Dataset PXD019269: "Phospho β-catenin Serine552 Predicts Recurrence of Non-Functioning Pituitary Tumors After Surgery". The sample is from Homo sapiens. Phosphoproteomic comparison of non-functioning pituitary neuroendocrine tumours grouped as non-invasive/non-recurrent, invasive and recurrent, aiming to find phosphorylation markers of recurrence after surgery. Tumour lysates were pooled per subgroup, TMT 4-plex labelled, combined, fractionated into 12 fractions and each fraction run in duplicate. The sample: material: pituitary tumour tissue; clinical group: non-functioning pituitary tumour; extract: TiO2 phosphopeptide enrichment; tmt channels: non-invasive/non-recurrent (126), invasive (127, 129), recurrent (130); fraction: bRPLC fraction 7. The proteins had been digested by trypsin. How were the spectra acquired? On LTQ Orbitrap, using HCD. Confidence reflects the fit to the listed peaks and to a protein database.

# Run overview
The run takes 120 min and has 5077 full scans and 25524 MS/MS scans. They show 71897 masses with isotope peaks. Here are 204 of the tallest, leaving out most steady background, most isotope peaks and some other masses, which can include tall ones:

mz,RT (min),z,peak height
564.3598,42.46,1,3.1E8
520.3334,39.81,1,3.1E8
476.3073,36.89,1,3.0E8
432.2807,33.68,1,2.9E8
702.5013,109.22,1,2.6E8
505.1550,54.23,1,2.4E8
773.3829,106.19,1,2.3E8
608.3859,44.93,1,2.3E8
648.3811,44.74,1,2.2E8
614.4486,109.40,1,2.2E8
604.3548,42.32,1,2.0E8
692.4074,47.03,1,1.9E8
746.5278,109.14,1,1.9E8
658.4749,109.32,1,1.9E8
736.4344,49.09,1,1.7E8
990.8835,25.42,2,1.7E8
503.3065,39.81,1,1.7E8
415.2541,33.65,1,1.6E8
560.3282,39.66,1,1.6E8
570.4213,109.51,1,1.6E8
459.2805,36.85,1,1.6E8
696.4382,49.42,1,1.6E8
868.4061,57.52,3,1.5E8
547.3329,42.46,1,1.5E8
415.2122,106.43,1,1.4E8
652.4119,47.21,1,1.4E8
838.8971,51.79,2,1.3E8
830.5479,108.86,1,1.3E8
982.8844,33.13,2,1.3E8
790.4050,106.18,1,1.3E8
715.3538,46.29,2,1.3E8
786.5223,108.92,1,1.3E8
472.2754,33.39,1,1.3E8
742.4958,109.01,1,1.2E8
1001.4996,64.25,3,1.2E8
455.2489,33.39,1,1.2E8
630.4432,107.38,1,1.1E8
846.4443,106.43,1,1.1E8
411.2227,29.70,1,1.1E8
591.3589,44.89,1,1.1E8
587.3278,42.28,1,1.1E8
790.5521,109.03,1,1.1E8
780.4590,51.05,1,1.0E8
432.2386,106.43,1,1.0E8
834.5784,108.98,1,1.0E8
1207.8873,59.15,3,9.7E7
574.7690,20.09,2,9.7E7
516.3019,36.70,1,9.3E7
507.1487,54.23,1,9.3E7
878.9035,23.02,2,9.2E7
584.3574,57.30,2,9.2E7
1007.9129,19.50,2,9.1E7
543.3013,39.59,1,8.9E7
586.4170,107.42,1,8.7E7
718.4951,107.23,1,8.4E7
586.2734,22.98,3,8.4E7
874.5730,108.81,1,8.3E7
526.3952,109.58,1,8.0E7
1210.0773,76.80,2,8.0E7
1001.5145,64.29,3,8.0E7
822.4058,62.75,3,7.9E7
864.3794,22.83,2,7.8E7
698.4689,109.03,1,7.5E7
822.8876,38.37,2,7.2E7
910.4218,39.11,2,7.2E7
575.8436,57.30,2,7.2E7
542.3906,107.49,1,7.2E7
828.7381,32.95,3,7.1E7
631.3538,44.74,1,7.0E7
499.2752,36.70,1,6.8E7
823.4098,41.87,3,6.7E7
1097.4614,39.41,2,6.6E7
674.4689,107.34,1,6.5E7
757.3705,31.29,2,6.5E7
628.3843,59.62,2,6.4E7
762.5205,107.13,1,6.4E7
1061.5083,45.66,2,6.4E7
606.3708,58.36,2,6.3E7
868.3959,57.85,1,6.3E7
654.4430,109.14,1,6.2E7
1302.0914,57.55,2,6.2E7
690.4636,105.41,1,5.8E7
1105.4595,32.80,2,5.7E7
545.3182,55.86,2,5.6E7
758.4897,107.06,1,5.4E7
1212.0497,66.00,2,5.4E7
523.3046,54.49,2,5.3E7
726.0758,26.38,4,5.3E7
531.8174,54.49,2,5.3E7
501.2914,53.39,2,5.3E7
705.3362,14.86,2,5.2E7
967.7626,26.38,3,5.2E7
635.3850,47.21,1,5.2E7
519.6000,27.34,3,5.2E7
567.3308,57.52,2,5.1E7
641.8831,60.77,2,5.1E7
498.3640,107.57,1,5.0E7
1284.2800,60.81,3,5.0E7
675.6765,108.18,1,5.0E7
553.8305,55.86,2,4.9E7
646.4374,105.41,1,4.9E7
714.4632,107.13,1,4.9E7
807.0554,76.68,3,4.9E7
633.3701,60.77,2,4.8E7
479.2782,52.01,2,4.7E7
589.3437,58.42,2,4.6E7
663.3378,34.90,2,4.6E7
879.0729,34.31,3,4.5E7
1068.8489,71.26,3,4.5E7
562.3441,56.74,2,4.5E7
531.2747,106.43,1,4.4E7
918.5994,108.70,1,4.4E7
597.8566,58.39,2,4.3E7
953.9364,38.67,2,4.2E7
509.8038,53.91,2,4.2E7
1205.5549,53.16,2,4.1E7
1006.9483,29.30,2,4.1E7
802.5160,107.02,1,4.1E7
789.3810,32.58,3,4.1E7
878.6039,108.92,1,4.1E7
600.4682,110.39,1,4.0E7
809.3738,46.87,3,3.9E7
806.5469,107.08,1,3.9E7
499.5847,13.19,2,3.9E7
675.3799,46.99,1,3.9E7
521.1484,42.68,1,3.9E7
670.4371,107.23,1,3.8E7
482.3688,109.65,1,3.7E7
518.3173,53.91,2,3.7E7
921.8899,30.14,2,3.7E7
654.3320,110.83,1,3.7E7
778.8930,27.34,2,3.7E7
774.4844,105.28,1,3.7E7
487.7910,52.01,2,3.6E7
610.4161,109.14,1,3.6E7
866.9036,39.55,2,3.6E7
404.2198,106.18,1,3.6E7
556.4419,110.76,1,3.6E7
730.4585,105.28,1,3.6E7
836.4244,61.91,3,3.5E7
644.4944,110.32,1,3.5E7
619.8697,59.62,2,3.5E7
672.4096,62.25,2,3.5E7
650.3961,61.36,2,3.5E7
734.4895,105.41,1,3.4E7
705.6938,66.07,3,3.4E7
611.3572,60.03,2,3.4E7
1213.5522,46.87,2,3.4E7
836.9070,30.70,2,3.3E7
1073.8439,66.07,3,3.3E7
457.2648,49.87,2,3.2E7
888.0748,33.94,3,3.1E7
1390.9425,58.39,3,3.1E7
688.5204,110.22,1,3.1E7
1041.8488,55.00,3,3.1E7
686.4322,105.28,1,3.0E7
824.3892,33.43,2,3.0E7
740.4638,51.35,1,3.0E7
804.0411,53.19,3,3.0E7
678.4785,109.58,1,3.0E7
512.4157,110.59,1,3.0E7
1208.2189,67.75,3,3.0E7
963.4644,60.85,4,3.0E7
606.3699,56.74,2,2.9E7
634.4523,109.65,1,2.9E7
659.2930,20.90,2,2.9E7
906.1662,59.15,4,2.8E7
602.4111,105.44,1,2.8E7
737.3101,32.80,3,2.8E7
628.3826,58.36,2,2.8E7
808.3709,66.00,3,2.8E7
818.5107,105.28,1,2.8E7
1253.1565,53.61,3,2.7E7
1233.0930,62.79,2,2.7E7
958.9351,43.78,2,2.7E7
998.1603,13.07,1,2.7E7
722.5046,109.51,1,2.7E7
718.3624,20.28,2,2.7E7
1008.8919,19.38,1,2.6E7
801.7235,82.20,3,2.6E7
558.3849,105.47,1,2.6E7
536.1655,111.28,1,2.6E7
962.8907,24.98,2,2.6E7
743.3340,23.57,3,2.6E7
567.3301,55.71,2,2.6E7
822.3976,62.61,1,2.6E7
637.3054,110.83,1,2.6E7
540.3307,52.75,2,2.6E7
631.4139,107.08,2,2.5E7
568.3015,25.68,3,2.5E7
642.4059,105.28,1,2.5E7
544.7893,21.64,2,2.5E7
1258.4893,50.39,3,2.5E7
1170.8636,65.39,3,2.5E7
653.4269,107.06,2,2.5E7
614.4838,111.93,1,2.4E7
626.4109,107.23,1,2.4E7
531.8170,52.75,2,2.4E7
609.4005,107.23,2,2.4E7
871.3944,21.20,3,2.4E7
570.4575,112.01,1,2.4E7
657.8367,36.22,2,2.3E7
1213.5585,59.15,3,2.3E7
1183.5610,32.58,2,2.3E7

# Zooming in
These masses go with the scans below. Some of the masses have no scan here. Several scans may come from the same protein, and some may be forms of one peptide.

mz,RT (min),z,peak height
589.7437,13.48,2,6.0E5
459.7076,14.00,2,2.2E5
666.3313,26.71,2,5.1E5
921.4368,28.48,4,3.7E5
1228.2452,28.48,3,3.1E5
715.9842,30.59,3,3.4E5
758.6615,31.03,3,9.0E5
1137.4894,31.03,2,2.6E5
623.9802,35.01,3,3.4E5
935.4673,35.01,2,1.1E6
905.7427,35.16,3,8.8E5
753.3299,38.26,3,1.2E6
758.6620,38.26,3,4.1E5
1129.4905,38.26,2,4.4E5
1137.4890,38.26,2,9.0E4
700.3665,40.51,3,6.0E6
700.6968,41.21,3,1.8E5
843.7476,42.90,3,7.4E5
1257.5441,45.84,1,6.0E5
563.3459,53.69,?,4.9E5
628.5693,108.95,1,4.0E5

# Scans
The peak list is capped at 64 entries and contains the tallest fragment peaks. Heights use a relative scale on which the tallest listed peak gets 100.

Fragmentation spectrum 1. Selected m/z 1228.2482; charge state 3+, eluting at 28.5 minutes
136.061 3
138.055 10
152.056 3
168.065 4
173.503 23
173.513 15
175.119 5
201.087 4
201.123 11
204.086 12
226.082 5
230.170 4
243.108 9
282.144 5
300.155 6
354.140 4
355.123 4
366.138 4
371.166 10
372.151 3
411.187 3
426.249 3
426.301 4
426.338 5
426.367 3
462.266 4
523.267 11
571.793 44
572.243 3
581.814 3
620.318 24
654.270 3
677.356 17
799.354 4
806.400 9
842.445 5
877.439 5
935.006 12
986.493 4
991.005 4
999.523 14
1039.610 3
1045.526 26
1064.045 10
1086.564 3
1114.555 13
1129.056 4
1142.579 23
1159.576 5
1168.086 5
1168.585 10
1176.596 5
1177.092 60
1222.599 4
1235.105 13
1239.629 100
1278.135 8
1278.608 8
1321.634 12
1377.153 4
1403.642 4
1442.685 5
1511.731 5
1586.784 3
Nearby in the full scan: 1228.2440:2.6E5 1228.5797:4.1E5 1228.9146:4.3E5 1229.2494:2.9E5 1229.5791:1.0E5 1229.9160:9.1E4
Peak identities: 1239.629 -> y12, 1177.092 -> y20 2+, 571.793 -> y11 2+, 1045.526 -> y10, 620.318 -> y12 2+, 1142.579 -> y11, 677.356 -> y6, 999.523 -> y17 2+, 935.006 -> y16 2+, 1321.634 -> y23 2+, 201.123 -> a2, 523.267 -> y10 2+, 371.166 -> int(NQQ), 1064.045 -> y18 2+, 1168.585 -> y20-NH3 2+, 806.400 -> y7, 243.108 -> int(NQ), 300.155 -> b3, 282.144 -> b3-H2O, 1511.731 -> y15, 1442.685 -> y25 2+, 877.439 -> y8, 175.119 -> y1, 1168.086 -> y20-H2O 2+, 842.445 -> int(PEEEK[TMT6plex]), 991.005 -> y17-NH3 2+, 1222.599 -> y12-NH3, 354.140 -> int(ENQ-H2O), 230.170 -> tag ion, 201.087 -> int(AE), 1403.642 -> b24 2+, 462.266 -> y4, 1377.153 -> y24-NH3 2+, 799.354 -> b7, 372.151 -> int(ENQ), 654.270 -> b6-NH3, 411.187 -> b4-H2O
Proposed sequence: EVAENQQNQSSDPEEEK[TMT6plex]GSQPPPAAESQSSLR
Posterior probability: 0.99
Source protein: Band 4.1-like protein 2 (EPB41L2, O43491)

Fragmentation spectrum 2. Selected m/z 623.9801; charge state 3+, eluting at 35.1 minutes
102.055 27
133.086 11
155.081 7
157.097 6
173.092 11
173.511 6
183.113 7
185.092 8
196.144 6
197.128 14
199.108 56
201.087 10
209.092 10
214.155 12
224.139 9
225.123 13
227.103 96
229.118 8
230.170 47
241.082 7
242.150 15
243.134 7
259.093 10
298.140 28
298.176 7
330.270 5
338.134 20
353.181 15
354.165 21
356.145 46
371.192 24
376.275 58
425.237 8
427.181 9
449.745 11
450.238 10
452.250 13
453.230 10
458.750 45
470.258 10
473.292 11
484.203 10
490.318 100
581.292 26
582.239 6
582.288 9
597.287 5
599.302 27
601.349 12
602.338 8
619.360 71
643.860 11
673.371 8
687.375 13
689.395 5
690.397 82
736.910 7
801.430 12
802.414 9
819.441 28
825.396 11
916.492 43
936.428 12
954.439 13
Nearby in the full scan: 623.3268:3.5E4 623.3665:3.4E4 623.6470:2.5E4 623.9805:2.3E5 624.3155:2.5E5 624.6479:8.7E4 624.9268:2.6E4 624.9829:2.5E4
Peak identities: 490.318 -> y2, 227.103 -> int(EP), 690.397 -> y4, 619.360 -> y3, 376.275 -> y1, 199.108 -> int(EP-CO), 230.170 -> tag ion, 356.145 -> int(EPE), 458.750 -> y6 2+, 916.492 -> y6, 819.441 -> y5, 298.140 -> int(PEA), 599.302 -> b5, 102.055 -> imm(E), 581.292 -> b5-H2O, 371.192 -> b3, 354.165 -> b3-NH3, 338.134 -> int(EPE-H2O), 353.181 -> b3-H2O, 242.150 -> b2, 452.250 -> b4-H2O, 954.439 -> b8, 225.123 -> b2-NH3, 214.155 -> a2, 801.430 -> y5-H2O, 601.349 -> y3-H2O, 936.428 -> b8-H2O, 473.292 -> y2-NH3, 173.092 -> int(EA-CO), 825.396 -> b7, 449.745 -> y6-H2O 2+, 453.230 -> b4-NH3, 259.093 -> int(EE), 201.087 -> int(EA), 470.258 -> b4, 209.092 -> int(EP-H2O), 450.238 -> y6-NH3 2+, 427.181 -> int(EPEA), 224.139 -> b2-H2O, 802.414 -> y5-NH3, 602.338 -> y3-NH3, 229.118 -> int(EV), 673.371 -> y4-NH3, 241.082 -> int(EE-H2O), 243.134 -> int(LE), 582.239 -> int(PEEPE)
Proposed sequence: QLEVEPEEPEAENK[TMT6plex]
Posterior probability: 0.99
Source protein: Lon protease homolog, mitochondrial (LONP1, P36776)

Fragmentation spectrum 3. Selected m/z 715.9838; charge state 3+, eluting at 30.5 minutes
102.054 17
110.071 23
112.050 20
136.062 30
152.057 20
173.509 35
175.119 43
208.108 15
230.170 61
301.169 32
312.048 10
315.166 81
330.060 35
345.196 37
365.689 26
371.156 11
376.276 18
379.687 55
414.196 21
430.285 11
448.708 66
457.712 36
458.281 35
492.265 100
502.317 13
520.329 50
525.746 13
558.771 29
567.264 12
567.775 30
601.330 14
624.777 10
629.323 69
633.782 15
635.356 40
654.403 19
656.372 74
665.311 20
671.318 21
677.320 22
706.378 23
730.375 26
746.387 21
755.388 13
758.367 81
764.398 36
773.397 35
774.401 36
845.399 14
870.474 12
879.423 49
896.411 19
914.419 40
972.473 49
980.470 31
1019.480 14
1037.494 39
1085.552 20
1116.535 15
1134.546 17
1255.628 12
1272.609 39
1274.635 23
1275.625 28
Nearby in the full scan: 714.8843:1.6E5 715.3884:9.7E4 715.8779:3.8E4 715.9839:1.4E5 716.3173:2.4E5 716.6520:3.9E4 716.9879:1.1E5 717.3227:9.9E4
Peak identities: 492.265 -> b2, 758.367 -> b4, 315.166 -> b3 2+, 629.323 -> b3, 230.170 -> tag ion, 379.687 -> b4 2+, 520.329 -> y3, 879.423 -> y6, 635.356 -> y4, 914.419 -> b6-H3PO4, 1037.494 -> y8, 457.712 -> b6-H3PO4 2+, 764.398 -> y5, 980.470 -> y7, 567.775 -> y9 2+, 558.771 -> y9-H2O 2+, 730.375 -> a4, 110.071 -> imm(H), 414.196 -> b5-H2O 2+, 746.387 -> y5-H2O, 1134.546 -> y9, 102.054 -> imm(E), 1116.535 -> y9-H2O, 1019.480 -> y8-H2O, 601.330 -> a3, 845.399 -> b5, 502.317 -> y3-H2O, 371.156 -> int(PGTD)
Proposed sequence: [TMT6plex]-FDHESS[Phospho]PGTDEDK[TMT6plex]SG
Posterior probability: 0.80
Alternatives: [TMT6plex]-FDHES[Phospho]SPGTDEDK[TMT6plex]SG [0.20]
The doubt is over which residue is modified.
Source protein: Peptidyl-prolyl cis-trans isomerase G (PPIG, Q13427)

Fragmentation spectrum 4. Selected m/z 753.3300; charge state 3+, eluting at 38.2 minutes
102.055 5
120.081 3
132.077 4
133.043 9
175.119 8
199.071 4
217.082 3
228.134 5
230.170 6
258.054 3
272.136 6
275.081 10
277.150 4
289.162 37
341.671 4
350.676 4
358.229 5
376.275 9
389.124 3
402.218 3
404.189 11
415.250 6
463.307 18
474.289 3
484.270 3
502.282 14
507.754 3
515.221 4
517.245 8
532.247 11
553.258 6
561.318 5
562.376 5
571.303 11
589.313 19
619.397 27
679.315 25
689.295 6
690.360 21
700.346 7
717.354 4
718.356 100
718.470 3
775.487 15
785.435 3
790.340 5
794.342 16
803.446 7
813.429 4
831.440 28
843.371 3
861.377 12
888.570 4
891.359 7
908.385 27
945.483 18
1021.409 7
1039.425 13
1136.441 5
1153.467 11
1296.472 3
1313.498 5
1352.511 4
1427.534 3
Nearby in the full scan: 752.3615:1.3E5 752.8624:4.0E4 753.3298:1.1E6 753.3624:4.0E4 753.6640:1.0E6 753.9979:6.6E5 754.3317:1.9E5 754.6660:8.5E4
Peak identities: 718.356 -> b6, 289.162 -> y2, 831.440 -> b7, 908.385 -> y7, 679.315 -> y5, 690.360 -> a6, 589.313 -> b5, 945.483 -> b8, 794.342 -> y6, 502.282 -> b4, 1039.425 -> y8, 532.247 -> y4, 404.189 -> y3, 571.303 -> b5-H2O, 1153.467 -> y9, 275.081 -> int(NC[Carbamidomethyl]), 133.043 -> imm(C(cam)), 175.119 -> y1, 891.359 -> y7-NH3, 1021.409 -> y8-H2O, 700.346 -> b6-H2O, 803.446 -> a7, 230.170 -> tag ion, 272.136 -> y2-NH3, 415.250 -> b3, 1313.498 -> y10, 102.055 -> imm(E), 228.134 -> int(IN), 1136.441 -> y9-NH3, 358.229 -> b2, 561.318 -> a5, 515.221 -> y4-NH3, 199.071 -> int(SE-H2O), 813.429 -> b7-H2O, 1427.534 -> y11, 217.082 -> int(SE), 484.270 -> b4-H2O, 389.124 -> int(NC[Carbamidomethyl]N), 1296.472 -> y10-NH3, 474.289 -> a4, 120.081 -> imm(F)
Proposed sequence: [TMT6plex]-GAGSSEINC[Carbamidomethyl]NMNDFQDNR
Posterior probability: 0.99
Source protein: Intermembrane lipid transfer protein VPS13D (VPS13D, Q5THJ4)

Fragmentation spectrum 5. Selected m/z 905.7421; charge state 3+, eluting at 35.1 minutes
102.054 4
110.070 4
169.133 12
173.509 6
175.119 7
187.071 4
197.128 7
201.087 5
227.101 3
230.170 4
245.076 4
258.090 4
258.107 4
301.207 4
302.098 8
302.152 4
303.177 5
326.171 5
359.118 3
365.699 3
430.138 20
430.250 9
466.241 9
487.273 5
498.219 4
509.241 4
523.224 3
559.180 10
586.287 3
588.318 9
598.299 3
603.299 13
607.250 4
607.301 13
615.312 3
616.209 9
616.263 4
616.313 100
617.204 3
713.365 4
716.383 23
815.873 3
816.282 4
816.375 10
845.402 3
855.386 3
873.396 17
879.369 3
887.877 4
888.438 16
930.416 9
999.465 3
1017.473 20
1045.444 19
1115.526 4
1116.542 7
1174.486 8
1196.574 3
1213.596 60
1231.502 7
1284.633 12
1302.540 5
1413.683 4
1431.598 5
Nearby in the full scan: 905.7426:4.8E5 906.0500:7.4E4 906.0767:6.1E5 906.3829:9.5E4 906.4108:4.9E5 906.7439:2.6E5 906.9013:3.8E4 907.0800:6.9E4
Peak identities: 616.313 -> b4, 1213.596 -> y10, 716.383 -> y5, 430.138 -> int(PC[Carbamidomethyl]GD), 1017.473 -> y8, 1045.444 -> b8, 873.396 -> b6, 888.438 -> y7, 603.299 -> y4, 607.301 -> y10 2+, 169.133 -> int(PV-CO), 1284.633 -> y11, 559.180 -> int(PC[Carbamidomethyl]GDE), 930.416 -> b7, 466.241 -> y3, 588.318 -> a4, 430.250 -> b2, 1174.486 -> b9, 302.098 -> int(GDE), 1116.542 -> y9, 175.119 -> y1, 197.128 -> int(PV), 1231.502 -> b10, 326.171 -> int(PVE), 303.177 -> y2, 487.273 -> b3, 1431.598 -> b12, 1302.540 -> b11, 201.087 -> int(AE), 230.170 -> tag ion, 187.071 -> int(EG), 1413.683 -> y12, 301.207 -> b1, 258.107 -> int(EGA), 102.054 -> imm(E), 110.070 -> imm(H), 498.219 -> int(PVEGD), 258.090 -> int(PC[Carbamidomethyl]), 245.076 -> int(DE), 713.365 -> b5, 302.152 -> y4 2+, 509.241 -> y8 2+, 855.386 -> b6-H2O, 845.402 -> a6, 1196.574 -> y10-NH3, 227.101 -> int(EP), 598.299 -> b4-H2O, 999.465 -> y8-H2O, 359.118 -> int(GDEG)
Proposed sequence: [TMT6plex]-AEGEPC[Carbamidomethyl]GDEGAEAPVEGDIHYQR
Posterior probability: 0.99
Source protein: Vesicular inhibitory amino acid transporter (SLC32A1, Q9H598)

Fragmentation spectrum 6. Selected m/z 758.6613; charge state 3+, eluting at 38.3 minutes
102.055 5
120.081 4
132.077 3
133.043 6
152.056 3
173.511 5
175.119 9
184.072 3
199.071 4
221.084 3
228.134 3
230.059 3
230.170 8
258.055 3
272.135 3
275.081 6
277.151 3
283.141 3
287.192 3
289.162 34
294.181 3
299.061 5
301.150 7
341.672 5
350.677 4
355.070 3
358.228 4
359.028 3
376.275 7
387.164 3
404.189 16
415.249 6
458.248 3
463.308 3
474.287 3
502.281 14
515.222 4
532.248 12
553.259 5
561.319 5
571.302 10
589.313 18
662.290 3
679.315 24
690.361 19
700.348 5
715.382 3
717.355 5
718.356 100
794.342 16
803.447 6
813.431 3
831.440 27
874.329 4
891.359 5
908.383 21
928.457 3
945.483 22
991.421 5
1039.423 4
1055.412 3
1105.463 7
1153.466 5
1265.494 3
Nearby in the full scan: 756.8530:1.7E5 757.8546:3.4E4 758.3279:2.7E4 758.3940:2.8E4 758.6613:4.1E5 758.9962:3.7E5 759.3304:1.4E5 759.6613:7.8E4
Against scan 4, this peptide measures about 15.99 Da heavier. Recurring here: scan 4's b8, y1, y2, y3, y4, y5, y6 and y7. Shifted by that mass: scan 4's y8 to 1055.412.
Peak identities: 718.356 -> b6, 289.162 -> y2, 831.440 -> b7, 679.315 -> y5, 945.483 -> b8, 908.383 -> y7, 690.361 -> a6, 589.313 -> b5, 794.342 -> y6, 404.189 -> y3, 502.281 -> b4, 532.248 -> y4, 571.302 -> b5-H2O, 175.119 -> y1, 230.170 -> tag ion, 1105.463 -> y9-CH4SO, 415.249 -> b3, 803.447 -> a7, 275.081 -> int(NC[Carbamidomethyl]), 133.043 -> imm(C(cam)), 891.359 -> y7-NH3, 991.421 -> y8-CH4SO, 700.348 -> b6-H2O, 102.055 -> imm(E), 561.319 -> a5, 358.228 -> b2, 515.222 -> y4-NH3, 120.081 -> imm(F), 228.134 -> int(IN), 272.135 -> y2-NH3, 813.431 -> b7-H2O, 662.290 -> y5-NH3, 1265.494 -> y10-CH4SO, 387.164 -> y3-NH3, 474.287 -> a4, 928.457 -> b8-NH3, 287.192 -> b1, 1055.412 -> y8
Proposed sequence: [TMT6plex]-GAGSSEINC[Carbamidomethyl]NM[Oxidation]NDFQDNR
Posterior probability: 0.99
Source protein: Intermembrane lipid transfer protein VPS13D (VPS13D, Q5THJ4)

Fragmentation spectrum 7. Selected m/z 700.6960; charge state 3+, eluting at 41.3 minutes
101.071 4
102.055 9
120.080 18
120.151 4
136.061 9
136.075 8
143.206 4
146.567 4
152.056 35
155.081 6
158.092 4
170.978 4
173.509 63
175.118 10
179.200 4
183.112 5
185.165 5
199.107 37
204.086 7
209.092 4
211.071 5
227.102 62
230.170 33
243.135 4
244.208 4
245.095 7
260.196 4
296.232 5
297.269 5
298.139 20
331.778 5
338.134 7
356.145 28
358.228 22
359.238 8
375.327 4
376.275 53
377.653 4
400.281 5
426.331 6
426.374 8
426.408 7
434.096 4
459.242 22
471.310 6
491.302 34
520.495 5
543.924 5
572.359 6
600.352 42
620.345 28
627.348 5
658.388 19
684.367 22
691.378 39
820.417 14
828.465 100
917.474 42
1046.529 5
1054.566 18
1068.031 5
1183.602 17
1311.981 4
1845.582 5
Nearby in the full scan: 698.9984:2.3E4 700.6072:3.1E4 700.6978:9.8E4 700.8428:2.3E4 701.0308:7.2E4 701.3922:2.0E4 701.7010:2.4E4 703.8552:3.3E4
Peak identities: 828.465 -> b5, 227.102 -> int(EP), 376.275 -> y1, 600.352 -> b3, 917.474 -> y6, 691.378 -> y4, 199.107 -> int(EP-CO), 491.302 -> y2, 230.170 -> tag ion, 620.345 -> y3, 356.145 -> int(EPE), 459.242 -> y6 2+, 358.228 -> b1, 298.139 -> int(PEA), 1054.566 -> b7, 1183.602 -> b8, 820.417 -> y5, 102.055 -> imm(E), 338.134 -> int(EPE-H2O), 471.310 -> b2, 572.359 -> a3, 543.924 -> y12 3+, 209.092 -> int(EP-H2O), 243.135 -> int(LE), 101.071 -> imm(Q)
Proposed sequence: [TMT6plex]-QLEVEPEEPEAEN[Deamidated]K[TMT6plex]
Posterior probability: 0.99
Source protein: Lon protease homolog, mitochondrial (LONP1, P36776)

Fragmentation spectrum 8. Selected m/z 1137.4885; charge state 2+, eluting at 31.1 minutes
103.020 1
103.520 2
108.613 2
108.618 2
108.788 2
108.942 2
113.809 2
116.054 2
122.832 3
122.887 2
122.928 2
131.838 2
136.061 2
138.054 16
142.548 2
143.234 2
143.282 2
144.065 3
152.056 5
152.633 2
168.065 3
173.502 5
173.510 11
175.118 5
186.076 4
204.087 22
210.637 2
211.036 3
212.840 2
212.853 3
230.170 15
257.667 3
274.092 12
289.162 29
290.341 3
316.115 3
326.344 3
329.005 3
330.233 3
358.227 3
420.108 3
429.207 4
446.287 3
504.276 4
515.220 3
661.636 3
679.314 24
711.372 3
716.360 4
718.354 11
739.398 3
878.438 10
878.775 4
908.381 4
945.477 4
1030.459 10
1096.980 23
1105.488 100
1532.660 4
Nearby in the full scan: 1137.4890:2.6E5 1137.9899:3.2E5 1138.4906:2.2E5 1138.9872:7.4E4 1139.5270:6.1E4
The same neutral mass as scan 6, at another charge, but 7 min earlier. The peaks in common include scan 6's b2, b6, b8, y1, y2, y5 and y7.
Peak identities: 1105.488 -> prec-CH4SO 2+, 289.162 -> y2, 679.314 -> y5, 230.170 -> tag ion, 718.354 -> b6, 175.118 -> y1, 945.477 -> b8, 908.381 -> y7, 330.233 -> a2, 515.220 -> y4-NH3, 358.227 -> b2
Proposed sequence: [TMT6plex]-GAGSSEINC[Carbamidomethyl]NM[Oxidation]NDFQDNR
Posterior probability: 0.90
Source protein: Intermembrane lipid transfer protein VPS13D (VPS13D, Q5THJ4)

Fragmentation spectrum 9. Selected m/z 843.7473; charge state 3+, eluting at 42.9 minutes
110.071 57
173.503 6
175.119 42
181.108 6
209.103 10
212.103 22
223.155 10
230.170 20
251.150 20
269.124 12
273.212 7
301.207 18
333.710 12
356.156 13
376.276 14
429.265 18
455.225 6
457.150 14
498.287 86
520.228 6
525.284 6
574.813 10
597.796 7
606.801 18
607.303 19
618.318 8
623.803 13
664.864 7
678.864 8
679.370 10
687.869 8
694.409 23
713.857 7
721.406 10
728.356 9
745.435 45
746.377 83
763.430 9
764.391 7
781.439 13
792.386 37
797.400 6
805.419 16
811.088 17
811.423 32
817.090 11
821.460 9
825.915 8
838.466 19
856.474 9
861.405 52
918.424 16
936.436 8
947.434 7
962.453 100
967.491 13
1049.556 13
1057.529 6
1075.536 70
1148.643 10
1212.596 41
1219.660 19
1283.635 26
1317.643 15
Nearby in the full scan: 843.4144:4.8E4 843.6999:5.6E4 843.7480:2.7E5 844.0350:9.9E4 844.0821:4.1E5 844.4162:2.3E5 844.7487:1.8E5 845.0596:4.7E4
Peak identities: 962.453 -> y9, 498.287 -> b3-H3PO4, 746.377 -> y7, 1075.536 -> y10, 110.071 -> imm(H), 861.405 -> y8, 175.119 -> y1, 1212.596 -> y11, 792.386 -> b5, 811.423 -> prec-H3PO4 3+ isotope, 1283.635 -> y12, 694.409 -> b5-H3PO4, 212.103 -> int(PN), 230.170 -> tag ion, 251.150 -> int(HL), 838.466 -> b7-H3PO4, 1219.660 -> b11-H3PO4, 607.303 -> y11 2+ isotope, 301.207 -> b1, 606.801 -> y11 2+, 429.265 -> b2, 811.088 -> prec-H3PO4 3+, 918.424 -> b7-H2O, 1317.643 -> b11, 356.156 -> int(SGPN), 967.491 -> y19 2+, 1049.556 -> b9-H3PO4, 781.439 -> b6-H3PO4, 269.124 -> int(GPN), 209.103 -> int(AH), 679.370 -> b12-H3PO4 2+ isotope, 223.155 -> int(HL-CO), 936.436 -> b7, 618.318 -> y5, 678.864 -> b12-H3PO4 2+, 825.915 -> y16 2+, 273.212 -> a1, 597.796 -> y11-H2O 2+, 764.391 -> a5, 797.400 -> y15 2+, 181.108 -> int(AH-CO), 1057.529 -> y10-H2O
Proposed sequence: [TMT6plex]-AQS[Phospho]PVSGPNVAHLTDGATLNDR
Posterior probability: 0.99
Source protein: Intermembrane lipid transfer protein VPS13D (VPS13D, Q5THJ4)

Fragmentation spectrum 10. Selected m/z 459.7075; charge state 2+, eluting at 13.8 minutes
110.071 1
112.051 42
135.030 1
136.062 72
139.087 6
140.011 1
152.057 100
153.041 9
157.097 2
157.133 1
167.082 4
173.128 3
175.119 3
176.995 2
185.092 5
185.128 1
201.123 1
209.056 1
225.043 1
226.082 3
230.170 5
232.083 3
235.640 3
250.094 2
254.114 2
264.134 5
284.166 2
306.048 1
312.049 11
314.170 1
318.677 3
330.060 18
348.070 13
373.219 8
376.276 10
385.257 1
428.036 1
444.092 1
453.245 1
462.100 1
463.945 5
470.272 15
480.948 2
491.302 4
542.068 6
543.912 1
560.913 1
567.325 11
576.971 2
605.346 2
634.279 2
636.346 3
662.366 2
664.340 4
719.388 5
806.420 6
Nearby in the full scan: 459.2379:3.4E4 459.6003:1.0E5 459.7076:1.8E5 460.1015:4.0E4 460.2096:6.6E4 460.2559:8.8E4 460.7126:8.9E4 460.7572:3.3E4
Peak identities: 470.272 -> y4, 567.325 -> y5, 373.219 -> y3, 175.119 -> y1, 235.640 -> y4 2+, 254.114 -> b2-H3PO4, 284.166 -> y5 2+, 453.245 -> y4-NH3
Proposed sequence: [Acetyl]-QT[Phospho]PPPTR
Posterior probability: 0.90
Source protein: Putative uncharacterized protein FRMD6-AS1 (FRMD6-AS1, P0C7T7) (or a close relative)

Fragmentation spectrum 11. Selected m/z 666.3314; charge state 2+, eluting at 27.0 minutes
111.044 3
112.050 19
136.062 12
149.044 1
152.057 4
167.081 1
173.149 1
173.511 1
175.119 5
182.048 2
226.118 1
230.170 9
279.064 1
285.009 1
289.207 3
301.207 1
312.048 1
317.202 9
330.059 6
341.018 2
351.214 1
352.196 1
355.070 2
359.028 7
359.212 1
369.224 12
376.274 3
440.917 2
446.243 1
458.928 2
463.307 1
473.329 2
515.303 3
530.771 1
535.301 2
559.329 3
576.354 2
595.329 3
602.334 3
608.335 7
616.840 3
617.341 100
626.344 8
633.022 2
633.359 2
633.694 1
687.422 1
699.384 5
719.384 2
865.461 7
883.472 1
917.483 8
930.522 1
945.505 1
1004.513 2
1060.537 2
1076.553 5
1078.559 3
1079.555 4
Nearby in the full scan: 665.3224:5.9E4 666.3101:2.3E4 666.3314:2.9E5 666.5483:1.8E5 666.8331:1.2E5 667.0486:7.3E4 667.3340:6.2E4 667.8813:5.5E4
Peak identities: 617.341 -> prec-H3PO4 2+, 369.224 -> y3, 317.202 -> b1, 230.170 -> tag ion, 917.483 -> y9-H3PO4, 865.461 -> b7-H3PO4, 175.119 -> y1, 699.384 -> b5, 515.303 -> b3, 289.207 -> a1, 719.384 -> y7-H3PO4, 535.301 -> y5-H3PO4, 351.214 -> y3-H2O, 352.196 -> y3-NH3
Proposed sequence: [TMT6plex]-SPTPSPS[Phospho]PPR
Posterior probability: 0.98
Source protein: Serine/arginine repetitive matrix protein 1 (SRRM1, Q8IYB3)

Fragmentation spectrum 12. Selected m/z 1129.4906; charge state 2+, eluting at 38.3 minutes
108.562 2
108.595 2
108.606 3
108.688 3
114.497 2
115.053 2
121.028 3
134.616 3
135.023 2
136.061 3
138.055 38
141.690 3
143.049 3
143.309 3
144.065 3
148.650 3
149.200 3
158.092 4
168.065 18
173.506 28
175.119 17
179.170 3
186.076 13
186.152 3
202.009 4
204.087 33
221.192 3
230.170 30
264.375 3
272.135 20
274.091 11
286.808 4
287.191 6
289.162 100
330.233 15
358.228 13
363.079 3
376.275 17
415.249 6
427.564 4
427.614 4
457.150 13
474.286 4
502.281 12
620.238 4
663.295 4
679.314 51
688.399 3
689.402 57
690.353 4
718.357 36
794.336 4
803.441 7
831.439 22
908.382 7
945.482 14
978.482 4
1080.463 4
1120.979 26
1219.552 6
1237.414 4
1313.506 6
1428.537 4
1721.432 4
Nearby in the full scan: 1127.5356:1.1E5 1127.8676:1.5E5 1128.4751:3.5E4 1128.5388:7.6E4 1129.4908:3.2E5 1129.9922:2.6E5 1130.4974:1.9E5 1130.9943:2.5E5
Same neutral mass as scan 4, in a different charge state and at about the same time. Recurring here: that scan's b7, b8, y1, y2, y5, y6, y7 and y10.
Peak identities: 289.162 -> y2, 679.314 -> y5, 718.357 -> b6, 230.170 -> tag ion, 1120.979 -> prec-NH3 2+, 831.439 -> b7, 272.135 -> y2-NH3, 175.119 -> y1, 330.233 -> a2, 945.482 -> b8, 358.228 -> b2, 502.281 -> b4, 908.382 -> y7, 803.441 -> a7, 415.249 -> b3, 1219.552 -> b10, 287.191 -> b1, 1313.506 -> y10, 794.336 -> y6, 474.286 -> a4, 158.092 -> y1-NH3
Proposed sequence: [TMT6plex]-GAGSSEINC[Carbamidomethyl]NMNDFQDNR
Posterior probability: 0.99
Source protein: Intermembrane lipid transfer protein VPS13D (VPS13D, Q5THJ4)

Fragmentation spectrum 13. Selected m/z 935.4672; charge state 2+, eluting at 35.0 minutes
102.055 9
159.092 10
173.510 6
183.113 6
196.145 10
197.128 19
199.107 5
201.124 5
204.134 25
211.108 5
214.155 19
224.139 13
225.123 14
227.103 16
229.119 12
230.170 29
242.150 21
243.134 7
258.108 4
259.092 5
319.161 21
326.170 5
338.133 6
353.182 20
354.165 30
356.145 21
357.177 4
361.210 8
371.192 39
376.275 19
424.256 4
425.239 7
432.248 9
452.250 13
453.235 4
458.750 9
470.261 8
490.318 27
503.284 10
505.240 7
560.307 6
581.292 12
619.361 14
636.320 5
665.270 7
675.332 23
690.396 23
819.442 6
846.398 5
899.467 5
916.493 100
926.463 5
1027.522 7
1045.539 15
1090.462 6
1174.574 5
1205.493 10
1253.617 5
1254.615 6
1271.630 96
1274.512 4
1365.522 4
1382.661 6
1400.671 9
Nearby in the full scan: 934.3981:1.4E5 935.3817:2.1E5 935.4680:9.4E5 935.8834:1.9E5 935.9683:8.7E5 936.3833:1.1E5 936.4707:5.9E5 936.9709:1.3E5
The same neutral mass as scan 2, at another charge and at about the same time. Recurring here: that scan's b3, b4, y1, y2, y3, y4, y5 and y6.
Peak identities: 916.493 -> y6, 1271.630 -> y9, 371.192 -> b3, 354.165 -> b3-NH3, 230.170 -> tag ion, 490.318 -> y2, 690.396 -> y4, 356.145 -> int(EPE), 242.150 -> b2, 353.182 -> b3-H2O, 214.155 -> a2, 376.275 -> y1, 227.103 -> int(EP), 1045.539 -> y7, 619.361 -> y3, 225.123 -> b2-NH3, 452.250 -> b4-H2O, 224.139 -> b2-H2O, 581.292 -> b5-H2O, 229.119 -> int(EV), 1400.671 -> y10, 102.055 -> imm(E), 470.261 -> b4, 243.134 -> int(LE), 1027.522 -> y7-H2O, 338.133 -> int(EPE-H2O), 1254.615 -> y9-NH3, 1382.661 -> y10-H2O, 819.442 -> y5, 199.107 -> int(EP-CO), 636.320 -> y9 2+, 259.092 -> int(EE), 1174.574 -> y8, 211.108 -> int(EV-H2O), 326.170 -> int(VEP), 899.467 -> y6-NH3, 201.124 -> int(EV-CO), 1253.617 -> y9-H2O, 926.463 -> prec-H2O 2+, 453.235 -> b4-NH3
Proposed sequence: QLEVEPEEPEAENK[TMT6plex]
Posterior probability: 0.99
Source protein: Lon protease homolog, mitochondrial (LONP1, P36776)

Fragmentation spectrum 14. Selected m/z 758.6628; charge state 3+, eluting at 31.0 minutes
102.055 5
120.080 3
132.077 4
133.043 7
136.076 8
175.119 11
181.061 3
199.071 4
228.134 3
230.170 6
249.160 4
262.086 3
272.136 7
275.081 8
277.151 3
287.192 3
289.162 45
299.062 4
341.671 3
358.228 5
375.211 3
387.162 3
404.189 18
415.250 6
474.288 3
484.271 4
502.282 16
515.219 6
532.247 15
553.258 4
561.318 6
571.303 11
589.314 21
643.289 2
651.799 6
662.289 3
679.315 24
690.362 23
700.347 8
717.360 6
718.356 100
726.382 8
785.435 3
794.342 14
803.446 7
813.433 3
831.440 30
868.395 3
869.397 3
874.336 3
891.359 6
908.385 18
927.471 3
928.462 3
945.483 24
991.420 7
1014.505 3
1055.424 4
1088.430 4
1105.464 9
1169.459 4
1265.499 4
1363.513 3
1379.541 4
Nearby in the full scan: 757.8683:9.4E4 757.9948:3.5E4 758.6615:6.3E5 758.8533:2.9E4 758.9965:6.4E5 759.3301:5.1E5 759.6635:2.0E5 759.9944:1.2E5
Same neutral mass as scan 8, in a different charge state and at about the same time. Shared peaks include scan 8's b2, b6, b8, y1, y2, y5 and y7.
Peak identities: 718.356 -> b6, 289.162 -> y2, 831.440 -> b7, 679.315 -> y5, 945.483 -> b8, 690.362 -> a6, 589.314 -> b5, 404.189 -> y3, 908.385 -> y7, 502.282 -> b4, 532.247 -> y4, 794.342 -> y6, 175.119 -> y1, 571.303 -> b5-H2O, 1105.464 -> y9-CH4SO, 700.347 -> b6-H2O, 275.081 -> int(NC[Carbamidomethyl]), 991.420 -> y8-CH4SO, 803.446 -> a7, 272.136 -> y2-NH3, 133.043 -> imm(C(cam)), 415.250 -> b3, 891.359 -> y7-NH3, 230.170 -> tag ion, 515.219 -> y4-NH3, 561.318 -> a5, 102.055 -> imm(E), 358.228 -> b2, 484.271 -> b4-H2O, 1379.541 -> y11-CH4SO, 1055.424 -> y8, 1169.459 -> y9, 1265.499 -> y10-CH4SO, 662.289 -> y5-NH3, 287.192 -> b1, 813.433 -> b7-H2O, 387.162 -> y3-NH3, 228.134 -> int(IN), 928.462 -> b8-NH3, 474.288 -> a4, 262.086 -> int(NM[Oxidation]), 927.471 -> b8-H2O, 120.080 -> imm(F)
Proposed sequence: [TMT6plex]-GAGSSEINC[Carbamidomethyl]NM[Oxidation]NDFQDNR
Posterior probability: 0.99
Source protein: Intermembrane lipid transfer protein VPS13D (VPS13D, Q5THJ4)

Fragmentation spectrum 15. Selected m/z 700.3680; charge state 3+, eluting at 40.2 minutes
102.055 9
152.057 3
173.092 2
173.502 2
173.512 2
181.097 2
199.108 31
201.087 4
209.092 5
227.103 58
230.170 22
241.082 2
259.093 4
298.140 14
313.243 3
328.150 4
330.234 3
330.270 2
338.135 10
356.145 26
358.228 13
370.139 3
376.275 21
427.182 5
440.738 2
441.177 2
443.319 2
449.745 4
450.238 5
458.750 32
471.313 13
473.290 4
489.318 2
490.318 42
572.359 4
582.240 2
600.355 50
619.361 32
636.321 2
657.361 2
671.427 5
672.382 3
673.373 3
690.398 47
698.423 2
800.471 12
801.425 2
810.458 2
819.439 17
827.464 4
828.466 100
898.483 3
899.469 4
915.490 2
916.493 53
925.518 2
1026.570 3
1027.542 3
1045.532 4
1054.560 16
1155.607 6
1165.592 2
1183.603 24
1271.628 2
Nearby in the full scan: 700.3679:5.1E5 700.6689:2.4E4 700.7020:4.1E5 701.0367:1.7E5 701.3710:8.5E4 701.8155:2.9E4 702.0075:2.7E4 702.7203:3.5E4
Against scan 13, this peptide measures about 229.16 Da heavier. The peaks in common include that scan's y2, y3, y4, y5, y6, y7, y9 and y9 2+. Shifted by that mass: scan 13's b2 to 471.313, b3 to 600.355.
Peak identities: 828.466 -> b5, 227.103 -> int(EP), 916.493 -> y6, 600.355 -> b3, 690.398 -> y4, 490.318 -> y2, 619.361 -> y3, 458.750 -> y6 2+, 199.108 -> int(EP-CO), 356.145 -> int(EPE), 1183.603 -> b8, 230.170 -> tag ion, 376.275 -> y1, 819.439 -> y5, 1054.560 -> b7, 298.140 -> int(PEA), 358.228 -> b1, 471.313 -> b2, 800.471 -> a5, 338.135 -> int(EPE-H2O), 102.055 -> imm(E), 1155.607 -> a8, 209.092 -> int(EP-H2O), 427.182 -> int(EPEA), 450.238 -> y6-NH3 2+, 259.093 -> int(EE), 473.290 -> y2-NH3, 449.745 -> y6-H2O 2+, 572.359 -> a3, 201.087 -> int(EA), 899.469 -> y6-NH3, 1045.532 -> y7, 673.373 -> y4-NH3, 1026.570 -> a7, 672.382 -> y4-H2O, 330.234 -> a1, 898.483 -> y6-H2O, 810.458 -> b5-H2O, 925.518 -> b6, 241.082 -> int(EE-H2O), 443.319 -> a2, 801.425 -> y5-H2O, 173.092 -> int(EA-CO), 1271.628 -> y9, 582.240 -> int(PEEPE), 636.321 -> y9 2+, 1165.592 -> b8-H2O
Proposed sequence: [TMT6plex]-QLEVEPEEPEAENK[TMT6plex]
Posterior probability: 0.99
Source protein: Lon protease homolog, mitochondrial (LONP1, P36776)

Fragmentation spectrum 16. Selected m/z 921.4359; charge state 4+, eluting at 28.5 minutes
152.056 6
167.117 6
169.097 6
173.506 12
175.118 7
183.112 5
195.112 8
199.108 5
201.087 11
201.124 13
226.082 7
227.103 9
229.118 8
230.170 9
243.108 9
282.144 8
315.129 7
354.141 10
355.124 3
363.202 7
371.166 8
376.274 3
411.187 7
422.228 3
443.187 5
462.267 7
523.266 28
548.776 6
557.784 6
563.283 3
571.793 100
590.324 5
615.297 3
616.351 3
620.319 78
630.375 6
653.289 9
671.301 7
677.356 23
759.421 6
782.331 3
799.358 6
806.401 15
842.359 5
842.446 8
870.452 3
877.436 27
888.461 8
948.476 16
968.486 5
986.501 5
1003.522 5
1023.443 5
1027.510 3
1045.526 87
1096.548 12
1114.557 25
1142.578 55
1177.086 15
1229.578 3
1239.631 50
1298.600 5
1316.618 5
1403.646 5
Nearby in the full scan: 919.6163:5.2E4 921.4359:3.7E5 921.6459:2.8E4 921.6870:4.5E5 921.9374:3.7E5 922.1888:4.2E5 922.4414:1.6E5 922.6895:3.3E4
The same neutral mass as scan 1, at another charge and at about the same time. Shared peaks include scan 1's y8, y10, y10 2+, y11, y11 2+, y12, y12 2+ and y20 2+.
Peak identities: 571.793 -> y11 2+, 1045.526 -> y10, 620.319 -> y12 2+, 1142.578 -> y11, 1239.631 -> y12, 523.266 -> y10 2+, 877.436 -> y8, 677.356 -> y6, 948.476 -> y9, 1177.086 -> y20 2+, 806.401 -> y7, 201.124 -> a2, 201.087 -> int(AE), 230.170 -> tag ion, 227.103 -> int(PE), 653.289 -> b6-H2O, 243.108 -> int(NQ), 842.446 -> int(PEEEK[TMT6plex]), 229.118 -> b2, 371.166 -> int(NQQ), 195.112 -> int(PP), 282.144 -> b3-H2O, 671.301 -> b6, 315.129 -> int(AEN), 175.118 -> y1, 363.202 -> int(PPPA), 411.187 -> b4-H2O, 462.267 -> y4, 799.358 -> b7, 167.117 -> int(PP-CO), 169.097 -> int(PA), 630.375 -> int(K[TMT6plex]GSQ), 1403.646 -> b24 2+, 1023.443 -> b9-H2O, 199.108 -> int(PE-CO), 443.187 -> int(AENQ), 590.324 -> y5, 1027.510 -> y10-H2O, 616.351 -> int(EEK[TMT6plex]), 782.331 -> b7-NH3, 563.283 -> y11-NH3 2+
Proposed sequence: EVAENQQNQSSDPEEEK[TMT6plex]GSQPPPAAESQSSLR
Posterior probability: 0.90
Source protein: Band 4.1-like protein 2 (EPB41L2, O43491)

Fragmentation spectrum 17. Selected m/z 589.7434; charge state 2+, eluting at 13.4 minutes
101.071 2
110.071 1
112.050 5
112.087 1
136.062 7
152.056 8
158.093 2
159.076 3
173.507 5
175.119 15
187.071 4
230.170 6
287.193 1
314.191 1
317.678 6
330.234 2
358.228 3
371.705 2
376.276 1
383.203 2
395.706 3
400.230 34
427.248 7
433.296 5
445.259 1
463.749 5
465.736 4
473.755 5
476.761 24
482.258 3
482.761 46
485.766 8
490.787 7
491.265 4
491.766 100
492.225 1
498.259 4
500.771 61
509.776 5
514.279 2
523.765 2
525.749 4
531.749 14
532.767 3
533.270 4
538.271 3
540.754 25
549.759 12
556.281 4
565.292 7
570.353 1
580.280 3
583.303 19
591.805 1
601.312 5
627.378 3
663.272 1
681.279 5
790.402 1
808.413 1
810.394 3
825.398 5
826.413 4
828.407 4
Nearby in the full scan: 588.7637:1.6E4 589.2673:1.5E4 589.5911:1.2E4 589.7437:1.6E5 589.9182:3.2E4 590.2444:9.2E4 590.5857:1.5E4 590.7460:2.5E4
Peak identities: 400.230 -> y3, 540.754 -> prec-H3PO4 2+, 175.119 -> y1, 427.248 -> b3-H3PO4, 230.170 -> tag ion, 681.279 -> b5-H3PO4, 556.281 -> y5-H3PO4, 358.228 -> b2, 383.203 -> y3-NH3, 514.279 -> b4-H3PO4, 101.071 -> imm(Q), 330.234 -> a2, 158.093 -> y1-NH3, 112.087 -> imm(R-NH3), 287.193 -> b1
Proposed sequence: [TMT6plex]-GAS[Phospho]SS[Phospho]PQR
Posterior probability: 0.80
Alternatives: [TMT6plex]-GASS[Phospho]S[Phospho]PQR [0.15]
The doubt is over which residue is modified.
Source protein: Serine/arginine repetitive matrix protein 1 (SRRM1, Q8IYB3)

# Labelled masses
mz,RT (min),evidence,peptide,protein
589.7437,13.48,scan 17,[TMT6plex]-GAS[Phospho]SS[Phospho]PQR (site uncertain),SRRM1
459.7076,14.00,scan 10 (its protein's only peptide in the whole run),[Acetyl]-QT[Phospho]PPPTR,FRMD6-AS1 (or a close relative) (rests on one peptide)
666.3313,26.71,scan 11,[TMT6plex]-SPTPSPS[Phospho]PPR,SRRM1
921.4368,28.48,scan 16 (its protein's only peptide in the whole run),EVAENQQNQSSDPEEEK[TMT6plex]GSQPPPAAESQSSLR,EPB41L2 (rests on one peptide)
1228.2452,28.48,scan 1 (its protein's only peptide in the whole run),EVAENQQNQSSDPEEEK[TMT6plex]GSQPPPAAESQSSLR,EPB41L2 (rests on one peptide)
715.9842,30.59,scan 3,[TMT6plex]-FDHESS[Phospho]PGTDEDK[TMT6plex]SG (site uncertain),PPIG
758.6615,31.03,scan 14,[TMT6plex]-GAGSSEINC[Carbamidomethyl]NM[Oxidation]NDFQDNR,VPS13D
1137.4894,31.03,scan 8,[TMT6plex]-GAGSSEINC[Carbamidomethyl]NM[Oxidation]NDFQDNR,VPS13D
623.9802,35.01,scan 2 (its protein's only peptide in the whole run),QLEVEPEEPEAENK[TMT6plex],LONP1 (rests on one peptide)
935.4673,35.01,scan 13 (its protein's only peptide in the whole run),QLEVEPEEPEAENK[TMT6plex],LONP1 (rests on one peptide)
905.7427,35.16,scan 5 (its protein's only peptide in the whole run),[TMT6plex]-AEGEPC[Carbamidomethyl]GDEGAEAPVEGDIHYQR,SLC32A1 (rests on one peptide)
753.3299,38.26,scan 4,[TMT6plex]-GAGSSEINC[Carbamidomethyl]NMNDFQDNR,VPS13D
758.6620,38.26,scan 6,[TMT6plex]-GAGSSEINC[Carbamidomethyl]NM[Oxidation]NDFQDNR,VPS13D
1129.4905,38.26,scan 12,[TMT6plex]-GAGSSEINC[Carbamidomethyl]NMNDFQDNR,VPS13D
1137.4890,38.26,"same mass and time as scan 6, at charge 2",[TMT6plex]-GAGSSEINC[Carbamidomethyl]NM[Oxidation]NDFQDNR,VPS13D
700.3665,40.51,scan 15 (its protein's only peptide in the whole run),[TMT6plex]-QLEVEPEEPEAENK[TMT6plex],LONP1 (rests on one peptide)
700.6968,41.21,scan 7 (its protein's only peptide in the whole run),[TMT6plex]-QLEVEPEEPEAEN[Deamidated]K[TMT6plex],LONP1 (rests on one peptide)
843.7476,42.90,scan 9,[TMT6plex]-AQS[Phospho]PVSGPNVAHLTDGATLNDR,VPS13D
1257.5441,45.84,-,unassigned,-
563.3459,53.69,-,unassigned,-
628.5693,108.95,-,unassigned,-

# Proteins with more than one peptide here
- Scans 4, 6, 8, 9, 12 and 14: 2 peptides of Intermembrane lipid transfer protein VPS13D (VPS13D, Q5THJ4). These scans cover residues 1040-1061 and 3568-3585 of its 4388 residues.
- Scans 11 and 17: 2 peptides of Serine/arginine repetitive matrix protein 1 (SRRM1, Q8IYB3). These scans cover residues 703-710 and 791-800 of its 904 residues.